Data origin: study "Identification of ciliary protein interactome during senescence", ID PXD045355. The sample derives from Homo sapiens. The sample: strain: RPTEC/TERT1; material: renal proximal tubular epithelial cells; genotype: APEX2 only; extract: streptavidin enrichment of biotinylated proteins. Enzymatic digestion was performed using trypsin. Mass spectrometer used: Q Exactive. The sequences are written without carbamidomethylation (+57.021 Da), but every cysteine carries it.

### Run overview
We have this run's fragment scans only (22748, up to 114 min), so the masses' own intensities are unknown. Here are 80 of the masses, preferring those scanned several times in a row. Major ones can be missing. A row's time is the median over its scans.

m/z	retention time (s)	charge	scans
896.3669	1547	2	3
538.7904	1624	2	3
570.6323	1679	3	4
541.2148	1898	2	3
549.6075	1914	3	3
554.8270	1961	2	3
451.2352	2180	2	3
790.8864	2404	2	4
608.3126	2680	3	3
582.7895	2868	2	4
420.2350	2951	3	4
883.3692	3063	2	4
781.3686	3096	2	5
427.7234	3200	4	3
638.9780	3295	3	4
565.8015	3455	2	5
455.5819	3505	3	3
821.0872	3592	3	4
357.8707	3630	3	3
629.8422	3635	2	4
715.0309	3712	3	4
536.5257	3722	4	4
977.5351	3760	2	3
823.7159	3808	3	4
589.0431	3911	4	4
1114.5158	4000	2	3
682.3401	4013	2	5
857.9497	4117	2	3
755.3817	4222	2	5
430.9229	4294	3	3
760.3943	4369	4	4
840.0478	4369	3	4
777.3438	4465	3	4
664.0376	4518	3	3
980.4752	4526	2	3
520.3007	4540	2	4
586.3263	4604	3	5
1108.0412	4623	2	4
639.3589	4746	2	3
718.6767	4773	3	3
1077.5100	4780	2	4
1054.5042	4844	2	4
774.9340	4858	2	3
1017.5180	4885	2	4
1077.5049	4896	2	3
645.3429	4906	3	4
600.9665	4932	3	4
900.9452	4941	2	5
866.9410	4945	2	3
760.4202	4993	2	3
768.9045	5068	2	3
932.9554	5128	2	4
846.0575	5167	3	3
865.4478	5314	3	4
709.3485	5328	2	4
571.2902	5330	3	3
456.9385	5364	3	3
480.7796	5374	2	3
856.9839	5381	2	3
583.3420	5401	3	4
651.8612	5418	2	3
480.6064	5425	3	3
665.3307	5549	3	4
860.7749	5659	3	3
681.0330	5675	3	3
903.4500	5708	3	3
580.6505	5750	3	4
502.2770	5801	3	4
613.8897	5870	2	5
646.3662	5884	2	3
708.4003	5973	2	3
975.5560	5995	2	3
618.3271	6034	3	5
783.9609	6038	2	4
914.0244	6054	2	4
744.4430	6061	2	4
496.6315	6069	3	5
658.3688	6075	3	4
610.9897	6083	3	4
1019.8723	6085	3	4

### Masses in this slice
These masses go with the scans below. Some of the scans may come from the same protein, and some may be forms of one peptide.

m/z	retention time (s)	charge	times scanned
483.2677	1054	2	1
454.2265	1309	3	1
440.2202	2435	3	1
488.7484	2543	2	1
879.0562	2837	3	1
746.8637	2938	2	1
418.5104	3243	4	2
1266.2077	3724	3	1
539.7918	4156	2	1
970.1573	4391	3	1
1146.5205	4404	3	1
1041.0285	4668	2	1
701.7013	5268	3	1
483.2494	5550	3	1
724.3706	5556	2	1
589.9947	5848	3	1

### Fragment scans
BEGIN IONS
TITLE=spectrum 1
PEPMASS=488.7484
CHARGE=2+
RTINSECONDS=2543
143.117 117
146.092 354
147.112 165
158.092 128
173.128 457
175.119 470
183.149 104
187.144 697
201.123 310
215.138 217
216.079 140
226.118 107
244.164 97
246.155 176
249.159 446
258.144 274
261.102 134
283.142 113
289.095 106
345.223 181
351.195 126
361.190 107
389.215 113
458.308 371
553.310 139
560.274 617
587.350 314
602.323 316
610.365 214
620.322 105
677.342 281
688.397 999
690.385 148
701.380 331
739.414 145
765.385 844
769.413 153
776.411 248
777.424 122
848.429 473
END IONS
Peptide candidates: {"QM[+15.9949]VIENAR": 0.99}
Source protein: Protein NPAT (NPAT, Q14207)
Peak assignments:
- y1-NH3+, 158.09
- y1+, 175.12
- y2+, 246.16
- y6++, 351.20
- y5+, 602.32
- y6+, 701.38
- y7+, 848.43

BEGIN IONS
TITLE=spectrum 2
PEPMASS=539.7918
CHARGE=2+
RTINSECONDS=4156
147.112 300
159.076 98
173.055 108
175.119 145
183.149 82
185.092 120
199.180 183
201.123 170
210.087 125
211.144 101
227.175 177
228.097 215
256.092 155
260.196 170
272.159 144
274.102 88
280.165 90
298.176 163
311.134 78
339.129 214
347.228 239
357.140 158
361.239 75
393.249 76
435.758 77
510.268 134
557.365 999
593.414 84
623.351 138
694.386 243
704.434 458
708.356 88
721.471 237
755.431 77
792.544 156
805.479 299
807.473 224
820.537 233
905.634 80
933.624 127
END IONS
Peptide candidates: {"DGTTFPLSLK": 0.99}
Source protein: PAS domain-containing serine/threonine-protein kinase (PASK, Q96RG2)
Peak assignments:
- y1+, 147.11
- GT internal, 159.08
- b2+, 173.06
- PL-CO internal, 183.15
- LS internal, 201.12
- PL internal, 211.14
- b3-H2O+, 256.09
- y2+, 260.20
- b3+, 274.10
- PLS-H2O internal, 280.17
- PLS internal, 298.18
- y3+, 347.23
- b4-H2O+, 357.14
- y5+, 557.37
- y6+, 704.43
- y7+, 805.48
Probably co-isolated: RPLLLQVLK (2+, m/z 540.37): b5+ 593.41, b6+ 721.47, b7+ 820.54, b8+ 933.62

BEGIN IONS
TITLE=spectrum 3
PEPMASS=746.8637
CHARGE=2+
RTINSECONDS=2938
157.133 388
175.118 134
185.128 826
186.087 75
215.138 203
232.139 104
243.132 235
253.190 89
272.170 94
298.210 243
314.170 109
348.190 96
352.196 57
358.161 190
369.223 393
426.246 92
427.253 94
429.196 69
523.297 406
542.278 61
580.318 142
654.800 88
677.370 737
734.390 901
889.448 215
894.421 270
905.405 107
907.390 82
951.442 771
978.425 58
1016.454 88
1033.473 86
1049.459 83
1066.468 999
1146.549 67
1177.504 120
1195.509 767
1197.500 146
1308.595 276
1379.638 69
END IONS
Peptide candidates: {"LALEDGCGPGPGPPR": 0.99}
Source protein: E3 ubiquitin-protein ligase TRIM47 (TRIM47, Q96LD4)
Peak assignments:
- a2+, 157.13
- y1+, 175.12
- b2+, 185.13
- LE-CO internal, 215.14
- LE internal, 243.13
- y2+, 272.17
- b3+, 298.21
- ALE internal, 314.17
- y3-NH3+, 352.20
- LED internal, 358.16
- y3+, 369.22
- y4+, 426.25
- b4+, 427.25
- ALED internal, 429.20
- y5+, 523.30
- b5+, 542.28
- y6+, 580.32
- y13++, 654.80
- y7+, 677.37
- y8+, 734.39
- y9+, 894.42
- y10+, 951.44
- b11-H2O+, 1049.46
- y11+, 1066.47
- y12-H2O+, 1177.50
- y12+, 1195.51
- y13+, 1308.60
- y14+, 1379.64

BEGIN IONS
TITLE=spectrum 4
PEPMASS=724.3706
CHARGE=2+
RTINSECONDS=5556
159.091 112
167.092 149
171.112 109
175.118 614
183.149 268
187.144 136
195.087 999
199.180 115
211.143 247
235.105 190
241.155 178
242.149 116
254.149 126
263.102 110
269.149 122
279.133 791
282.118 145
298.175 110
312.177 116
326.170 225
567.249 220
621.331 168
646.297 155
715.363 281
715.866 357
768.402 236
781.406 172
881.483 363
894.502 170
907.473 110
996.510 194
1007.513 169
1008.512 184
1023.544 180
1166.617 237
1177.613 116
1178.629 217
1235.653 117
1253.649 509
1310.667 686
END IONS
Peptide candidates: {"HGSGLDLFAFIDR": 0.99}
Source protein: PAS domain-containing serine/threonine-protein kinase (PASK, Q96RG2)
Peak assignments:
- a2+, 167.09
- GL internal, 171.11
- y1+, 175.12
- b2+, 195.09
- b3+, 282.12
- b6+, 567.25
- y5+, 621.33
- prec-H2O++, 715.36
- prec-H2O++ 13C, 715.87
- y6+, 768.40
- y7+, 881.48
- y8+, 996.51
- y10+, 1166.62
- y11+, 1253.65
- y12+, 1310.67

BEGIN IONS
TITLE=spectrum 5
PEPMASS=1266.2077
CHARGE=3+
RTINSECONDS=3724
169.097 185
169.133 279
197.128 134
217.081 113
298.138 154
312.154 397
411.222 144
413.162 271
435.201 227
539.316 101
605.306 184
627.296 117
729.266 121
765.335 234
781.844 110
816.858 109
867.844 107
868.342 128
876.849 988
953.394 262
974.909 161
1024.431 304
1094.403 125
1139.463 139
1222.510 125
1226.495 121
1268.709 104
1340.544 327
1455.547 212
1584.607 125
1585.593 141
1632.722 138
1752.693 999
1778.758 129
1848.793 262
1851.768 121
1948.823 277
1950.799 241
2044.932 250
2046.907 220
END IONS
Peptide candidates: {"SEPVDVKPFASCEDSEAPVPAEDGGSDAGMCGLCQK": 0.90}
Source protein: PAS domain-containing serine/threonine-protein kinase (PASK, Q96RG2)
Peak assignments:
- AP internal, 169.10
- PV-CO internal, 169.13
- PV internal, 197.13
- b2+, 217.08
- EAP internal, 298.14
- PVD internal, 312.15
- PVDV internal, 411.22
- y3+, 435.20
- PVDVK internal, 539.32
- y5+, 605.31
- b6+, 627.30
- y6+, 765.34
- y17-H2O++, 867.84
- y17-NH3++, 868.34
- y17++, 876.85
- y8+, 953.39
- y19++, 974.91
- y9+, 1024.43
- y10+, 1139.46
- y11+, 1226.50
- y13+, 1340.54
- y14+, 1455.55
- y15+, 1584.61
- y17+, 1752.69
- b17+, 1848.79
- y18+, 1851.77
- y19+, 1948.82
- b19+, 2044.93

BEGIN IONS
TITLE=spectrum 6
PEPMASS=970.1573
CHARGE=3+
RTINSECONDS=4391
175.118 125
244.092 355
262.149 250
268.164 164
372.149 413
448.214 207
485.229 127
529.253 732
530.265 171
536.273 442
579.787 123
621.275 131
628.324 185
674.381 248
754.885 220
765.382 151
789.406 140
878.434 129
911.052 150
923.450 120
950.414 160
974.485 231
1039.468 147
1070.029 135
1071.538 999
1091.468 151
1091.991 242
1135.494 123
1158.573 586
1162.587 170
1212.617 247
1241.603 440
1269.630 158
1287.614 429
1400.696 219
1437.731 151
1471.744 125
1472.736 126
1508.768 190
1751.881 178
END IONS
Peptide candidates: {"DQQITALGREEPVAIESPGQDLLGESR": 0.99}
Source protein: PAS domain-containing serine/threonine-protein kinase (PASK, Q96RG2)
Peak assignments:
- y1+, 175.12
- b2+, 244.09
- y2+, 262.15
- PVA internal, 268.16
- b3+, 372.15
- y4+, 448.21
- b4+, 485.23
- y10++, 536.27
- y11++, 579.79
- y6+, 674.38
- b14++, 754.89
- y7+, 789.41
- y9+, 974.49
- y20++, 1070.03
- y10+, 1071.54
- y11+, 1158.57
- y23++, 1212.62
- b11+, 1241.60
- y12+, 1287.61
- y13+, 1400.70
- b13+, 1437.73
- y14+, 1471.74
- y14+ 13C, 1472.74
- b14+, 1508.77

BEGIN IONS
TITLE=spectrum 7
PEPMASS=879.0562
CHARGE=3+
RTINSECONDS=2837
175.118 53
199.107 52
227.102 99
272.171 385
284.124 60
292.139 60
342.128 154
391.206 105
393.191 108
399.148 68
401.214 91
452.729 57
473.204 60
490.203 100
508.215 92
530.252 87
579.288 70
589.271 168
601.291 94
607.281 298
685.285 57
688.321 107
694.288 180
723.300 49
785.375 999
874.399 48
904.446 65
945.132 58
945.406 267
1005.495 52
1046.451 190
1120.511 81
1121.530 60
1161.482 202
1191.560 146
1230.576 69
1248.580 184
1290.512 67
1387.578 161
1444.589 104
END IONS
Peptide candidates: {"ESPGHVPSTLDAGPEDTCPSAEEPR": 0.99}
Source protein: PAS domain-containing serine/threonine-protein kinase (PASK, Q96RG2)
Peak assignments:
- y1+, 175.12
- PE-CO internal, 199.11
- PE internal, 227.10
- y2+, 272.17
- GPE internal, 284.12
- PGH internal, 292.14
- PED internal, 342.13
- PGHV internal, 391.21
- y7++, 393.19
- GPED internal, 399.15
- y3+, 401.21
- y8++, 473.20
- b5-H2O+, 490.20
- b5+, 508.22
- y4+, 530.25
- a6+, 579.29
- b6-H2O+, 589.27
- y5+, 601.29
- b6+, 607.28
- y12-H2O++, 685.29
- y6+, 688.32
- y12++, 694.29
- y7+, 785.38
- b9-H2O+, 874.40
- y8+, 945.41
- b10+, 1005.50
- y9+, 1046.45
- b11+, 1120.51
- y10+, 1161.48
- b12+, 1191.56
- b13-H2O+, 1230.58
- b13+, 1248.58
- y11+, 1290.51
- y12+, 1387.58
- y13+, 1444.59

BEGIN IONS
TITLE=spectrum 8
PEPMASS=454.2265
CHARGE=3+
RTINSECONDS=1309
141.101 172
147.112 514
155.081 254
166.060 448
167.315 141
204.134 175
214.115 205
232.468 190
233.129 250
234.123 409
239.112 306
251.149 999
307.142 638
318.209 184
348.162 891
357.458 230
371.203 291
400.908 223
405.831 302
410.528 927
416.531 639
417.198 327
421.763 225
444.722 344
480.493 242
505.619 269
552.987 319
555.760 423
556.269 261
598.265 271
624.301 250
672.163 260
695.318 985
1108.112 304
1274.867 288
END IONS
Peptide candidates: {"IHTGEKPYQCK": 0.50, "LHTGEKPYQCK": 0.50}
Source protein: Zinc finger protein 546 (ZNF546, Q86UE3) (or a close relative)
Peak assignments for the leading candidate:
- y1+, 147.11
- b2+, 251.15
- y2+, 307.14
- y5++, 348.16
- y10+++, 416.53
- y9++, 555.76
- y4+, 598.27
- y10++, 624.30
- y5+, 695.32

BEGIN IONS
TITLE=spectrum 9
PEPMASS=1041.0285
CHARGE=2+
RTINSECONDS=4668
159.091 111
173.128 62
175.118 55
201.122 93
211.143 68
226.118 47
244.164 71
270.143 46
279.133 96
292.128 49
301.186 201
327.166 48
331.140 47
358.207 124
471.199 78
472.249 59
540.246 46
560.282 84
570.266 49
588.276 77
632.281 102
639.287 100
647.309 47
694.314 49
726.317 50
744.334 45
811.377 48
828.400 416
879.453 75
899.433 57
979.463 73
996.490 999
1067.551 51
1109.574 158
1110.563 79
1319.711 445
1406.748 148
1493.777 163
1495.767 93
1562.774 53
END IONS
Peptide candidates: {"GLSSGWSSPLLPAPVCNPNK": 0.99}
Source protein: PAS domain-containing serine/threonine-protein kinase (PASK, Q96RG2)
Peak assignments:
- imm W, 159.09
- LS-CO internal, 173.13
- LS internal, 201.12
- PL internal, 211.14
- b4-H2O+, 327.17
- SGW internal, 331.14
- y3+, 358.21
- PVCN internal, 471.20
- y4+, 472.25
- a6+, 560.28
- b6-H2O+, 570.27
- b6+, 588.28
- y5+, 632.28
- PAPVCN internal, 639.29
- b8-H2O+, 744.33
- y7-NH3+, 811.38
- y7+, 828.40
- y8+, 899.43
- y9-NH3+, 979.46
- y9+, 996.49
- b11-H2O+, 1067.55
- y10+, 1109.57
- y12+, 1319.71
- y13+, 1406.75
- y14+, 1493.78

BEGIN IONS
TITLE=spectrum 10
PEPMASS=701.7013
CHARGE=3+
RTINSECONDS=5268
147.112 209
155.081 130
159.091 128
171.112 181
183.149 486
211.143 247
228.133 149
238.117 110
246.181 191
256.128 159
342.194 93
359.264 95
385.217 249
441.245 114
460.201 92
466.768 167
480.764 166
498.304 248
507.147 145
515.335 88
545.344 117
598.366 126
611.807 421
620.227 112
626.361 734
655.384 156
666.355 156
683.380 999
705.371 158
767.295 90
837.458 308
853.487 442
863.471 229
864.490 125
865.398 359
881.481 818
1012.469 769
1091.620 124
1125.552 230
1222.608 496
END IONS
Peptide candidates: {"RVELQGPTPLFCCWLVK": 0.99}
Source protein: PAS domain-containing serine/threonine-protein kinase (PASK, Q96RG2)
Peak assignments:
- y1+, 147.11
- GP internal, 155.08
- imm W, 159.09
- PL-CO internal, 183.15
- PL internal, 211.14
- GPT-H2O internal, 238.12
- y2+, 246.18
- GPT internal, 256.13
- b6++, 342.19
- y3+, 359.26
- b3+, 385.22
- b8++, 441.25
- CWL internal, 460.20
- b9-H2O++, 480.76
- b4+, 498.30
- CCW internal, 507.15
- y4+, 545.34
- a5+, 598.37
- y9++, 611.81
- CCWL internal, 620.23
- b5+, 626.36
- a6+, 655.38
- b6-NH3+, 666.36
- b6+, 683.38
- y5+, 705.37
- a8+, 853.49
- b8-H2O+, 863.47
- y6+, 865.40
- b8+, 881.48
- y7+, 1012.47
- b10+, 1091.62
- y8+, 1125.55
- y9+, 1222.61

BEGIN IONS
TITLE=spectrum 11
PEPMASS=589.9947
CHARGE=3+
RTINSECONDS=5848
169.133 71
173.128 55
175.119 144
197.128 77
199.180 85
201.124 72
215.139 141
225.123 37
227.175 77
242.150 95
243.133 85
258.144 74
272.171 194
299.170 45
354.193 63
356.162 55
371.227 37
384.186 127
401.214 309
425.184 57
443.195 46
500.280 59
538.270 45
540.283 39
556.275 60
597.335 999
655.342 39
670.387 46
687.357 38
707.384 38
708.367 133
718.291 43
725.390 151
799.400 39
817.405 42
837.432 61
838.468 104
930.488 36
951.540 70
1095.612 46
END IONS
Peptide candidates: {"ELMSLVSGLLQPVPER": 0.99}
Source protein: PAS domain-containing serine/threonine-protein kinase (PASK, Q96RG2)
Peak assignments:
- PV-CO internal, 169.13
- SL-CO internal, 173.13
- y1+, 175.12
- PV internal, 197.13
- LL-CO internal, 199.18
- SL internal, 201.12
- a2+, 215.14
- b2-H2O+, 225.12
- LL internal, 227.18
- LQ internal, 242.15
- b2+, 243.13
- SGL internal, 258.14
- y5++, 299.17
- y6-H2O++, 354.19
- b3-H2O+, 356.16
- SGLL internal, 371.23
- y3-NH3+, 384.19
- y3+, 401.21
- b4-H2O+, 443.20
- y4+, 500.28
- b5-H2O+, 556.28
- y5+, 597.34
- b6-H2O+, 655.34
- y6-H2O+, 707.38
- y6-NH3+, 708.37
- y6+, 725.39
- b8-H2O+, 799.40
- b8+, 817.41
- y7+, 838.47
- b9+, 930.49
- y10+, 1095.61

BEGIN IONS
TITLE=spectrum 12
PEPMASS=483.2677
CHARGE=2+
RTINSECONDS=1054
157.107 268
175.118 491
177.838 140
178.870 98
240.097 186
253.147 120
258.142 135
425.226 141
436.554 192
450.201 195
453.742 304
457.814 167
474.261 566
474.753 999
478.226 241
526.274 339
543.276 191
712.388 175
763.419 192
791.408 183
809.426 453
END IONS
Peptide candidates: {"RPSQGPPAR": 0.99}
Source protein: 182 kDa tankyrase-1-binding protein (TNKS1BP1, Q9C0C2)
Peak assignments:
- y1-H2O+, 157.11
- y1+, 175.12
- prec-H2O++, 474.26
- prec-NH3++, 474.75
- b5+, 526.27
- y7+, 712.39
- a8+, 763.42
- b8+, 791.41
- y8+, 809.43

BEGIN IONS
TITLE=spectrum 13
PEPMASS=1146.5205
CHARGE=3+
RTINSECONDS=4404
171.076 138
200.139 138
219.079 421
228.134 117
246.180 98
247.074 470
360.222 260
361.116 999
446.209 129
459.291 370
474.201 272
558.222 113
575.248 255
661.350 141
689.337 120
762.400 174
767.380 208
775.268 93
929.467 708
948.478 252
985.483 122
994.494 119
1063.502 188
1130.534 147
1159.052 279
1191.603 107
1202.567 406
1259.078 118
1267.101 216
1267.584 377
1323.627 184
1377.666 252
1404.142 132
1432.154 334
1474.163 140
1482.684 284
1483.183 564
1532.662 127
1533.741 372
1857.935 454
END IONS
Peptide candidates: {"DMNLTGCLESGGSEEPGGIGVGEKDWTSDVNVK": 0.99}
Source protein: 182 kDa tankyrase-1-binding protein (TNKS1BP1, Q9C0C2)
Peak assignments:
- NL-CO internal, 200.14
- a2+, 219.08
- NL internal, 228.13
- y2+, 246.18
- b2+, 247.07
- y3+, 360.22
- b3+, 361.12
- a4+, 446.21
- y4+, 459.29
- b4+, 474.20
- b5-NH3+, 558.22
- b5+, 575.25
- y6+, 661.35
- y12++, 689.34
- y7+, 762.40
- y14++, 767.38
- b7-NH3+, 775.27
- y18++, 929.47
- y8+, 948.48
- y19-NH3++, 985.48
- y9+, 1063.50
- y22++, 1130.53
- y23++, 1159.05
- y10+, 1191.60
- y24++, 1202.57
- y25++, 1267.10
- y26++, 1323.63
- y12+, 1377.67
- y28++, 1432.15
- y29-NH3++, 1474.16
- y29++, 1482.68
- y29++ 13C, 1483.18
- y14+, 1533.74
- y18+, 1857.94

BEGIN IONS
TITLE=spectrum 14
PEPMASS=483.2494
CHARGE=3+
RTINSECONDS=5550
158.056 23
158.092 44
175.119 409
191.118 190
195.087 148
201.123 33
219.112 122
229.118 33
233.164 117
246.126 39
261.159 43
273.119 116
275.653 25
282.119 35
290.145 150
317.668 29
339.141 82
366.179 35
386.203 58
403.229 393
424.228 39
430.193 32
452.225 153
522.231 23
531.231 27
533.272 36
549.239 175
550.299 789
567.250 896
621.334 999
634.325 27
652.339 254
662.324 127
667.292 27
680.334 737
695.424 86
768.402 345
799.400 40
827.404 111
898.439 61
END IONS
The same neutral mass as scan 4, at another charge and at about the same time. The peaks in common include scan 4's b2+, b3+, b6+, y1+, y5+ and y6+.
Peptide candidates: {"HGSGLDLFAFIDR": 0.99}
Source protein: PAS domain-containing serine/threonine-protein kinase (PASK, Q96RG2)
Peak assignments:
- y1-NH3+, 158.09
- y1+, 175.12
- FA-CO internal, 191.12
- b2+, 195.09
- LD-CO internal, 201.12
- FA internal, 219.11
- LD internal, 229.12
- LF-CO internal, 233.16
- LF internal, 261.16
- y2-NH3+, 273.12
- y4++, 275.65
- b3+, 282.12
- y2+, 290.15
- b4+, 339.14
- FAF internal, 366.18
- y3-NH3+, 386.20
- y3+, 403.23
- a5+, 424.23
- b5+, 452.23
- y4-NH3+, 533.27
- b6-H2O+, 549.24
- y4+, 550.30
- b6+, 567.25
- y5+, 621.33
- a7+, 652.34
- b7-H2O+, 662.32
- b7+, 680.33
- y6+, 768.40
- b8+, 827.40
- b9+, 898.44

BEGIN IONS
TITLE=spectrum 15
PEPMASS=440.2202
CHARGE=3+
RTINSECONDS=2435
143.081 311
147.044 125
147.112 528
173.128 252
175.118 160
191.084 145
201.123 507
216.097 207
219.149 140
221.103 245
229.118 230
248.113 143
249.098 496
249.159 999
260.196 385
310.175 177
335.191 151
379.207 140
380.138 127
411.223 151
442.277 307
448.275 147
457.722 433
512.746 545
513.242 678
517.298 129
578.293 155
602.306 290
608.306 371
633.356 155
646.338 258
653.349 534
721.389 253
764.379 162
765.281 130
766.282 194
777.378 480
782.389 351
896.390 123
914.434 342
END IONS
Peptide candidates: {"YIQHMEQELK": 0.99}
Source protein: E3 ubiquitin-protein ligase RNF25 (RNF25, Q96BH1)
Peak assignments:
- y1+, 147.11
- a2+, 249.16
- y2+, 260.20
- IQH internal, 379.21
- y7++, 457.72
- y8-H2O++, 512.75
- y8-NH3++, 513.24
- y4+, 517.30
- y9++, 578.29
- y5+, 646.34
- y6+, 777.38
- y7+, 914.43

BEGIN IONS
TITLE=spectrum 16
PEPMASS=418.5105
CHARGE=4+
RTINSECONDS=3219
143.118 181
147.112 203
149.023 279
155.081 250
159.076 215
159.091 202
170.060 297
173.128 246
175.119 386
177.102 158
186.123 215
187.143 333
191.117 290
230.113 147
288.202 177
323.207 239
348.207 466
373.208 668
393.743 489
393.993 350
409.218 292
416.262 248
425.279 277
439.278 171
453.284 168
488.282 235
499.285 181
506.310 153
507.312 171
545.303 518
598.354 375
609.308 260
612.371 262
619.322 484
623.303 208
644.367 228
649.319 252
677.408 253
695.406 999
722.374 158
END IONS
Peptide candidates: {"VPGLGKPLTLPPKPEK": 0.90}
Source protein: 182 kDa tankyrase-1-binding protein (TNKS1BP1, Q9C0C2)
Peak assignments:
- y1+, 147.11
- PPK internal, 323.21
- y6++, 348.21
- y3+, 373.21
- y15++++, 393.74
- y15++++ 13C, 393.99
- PGLGK internal, 453.28
- y5+, 598.35
- y6+, 695.41

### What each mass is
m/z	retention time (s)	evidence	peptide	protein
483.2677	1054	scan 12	RPSQGPPAR	TNKS1BP1
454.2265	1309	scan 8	IHTGEKPYQCK (I or L uncertain)	ZNF546 (or a close relative)
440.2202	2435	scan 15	YIQHMEQELK	RNF25
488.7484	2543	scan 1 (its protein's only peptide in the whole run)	QM[+15.9949]VIENAR	NPAT (rests on one peptide)
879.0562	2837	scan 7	ESPGHVPSTLDAGPEDTCPSAEEPR	PASK
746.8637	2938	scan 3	LALEDGCGPGPGPPR	TRIM47
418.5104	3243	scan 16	VPGLGKPLTLPPKPEK	TNKS1BP1
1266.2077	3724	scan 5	SEPVDVKPFASCEDSEAPVPAEDGGSDAGMCGLCQK	PASK
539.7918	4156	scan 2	DGTTFPLSLK	PASK
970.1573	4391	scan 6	DQQITALGREEPVAIESPGQDLLGESR	PASK
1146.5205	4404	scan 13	DMNLTGCLESGGSEEPGGIGVGEKDWTSDVNVK	TNKS1BP1
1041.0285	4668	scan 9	GLSSGWSSPLLPAPVCNPNK	PASK
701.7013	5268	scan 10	RVELQGPTPLFCCWLVK	PASK
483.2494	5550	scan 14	HGSGLDLFAFIDR	PASK
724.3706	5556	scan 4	HGSGLDLFAFIDR	PASK
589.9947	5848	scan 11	ELMSLVSGLLQPVPER	PASK

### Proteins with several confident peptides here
- Scans 2, 4, 5, 6, 7, 9, 10, 11 and 14: 8 peptides of PAS domain-containing serine/threonine-protein kinase (PASK, Q96RG2). These scans cover residues 113-132, 305-314, 508-570, 842-866, 914-930, 1084-1096 and 1223-1238 of its 1323 residues.
- Scans 12, 13 and 16: 3 peptides of 182 kDa tankyrase-1-binding protein (TNKS1BP1, Q9C0C2). These scans cover residues 1202-1234, 1543-1551 and 1692-1707 of its 1729 residues.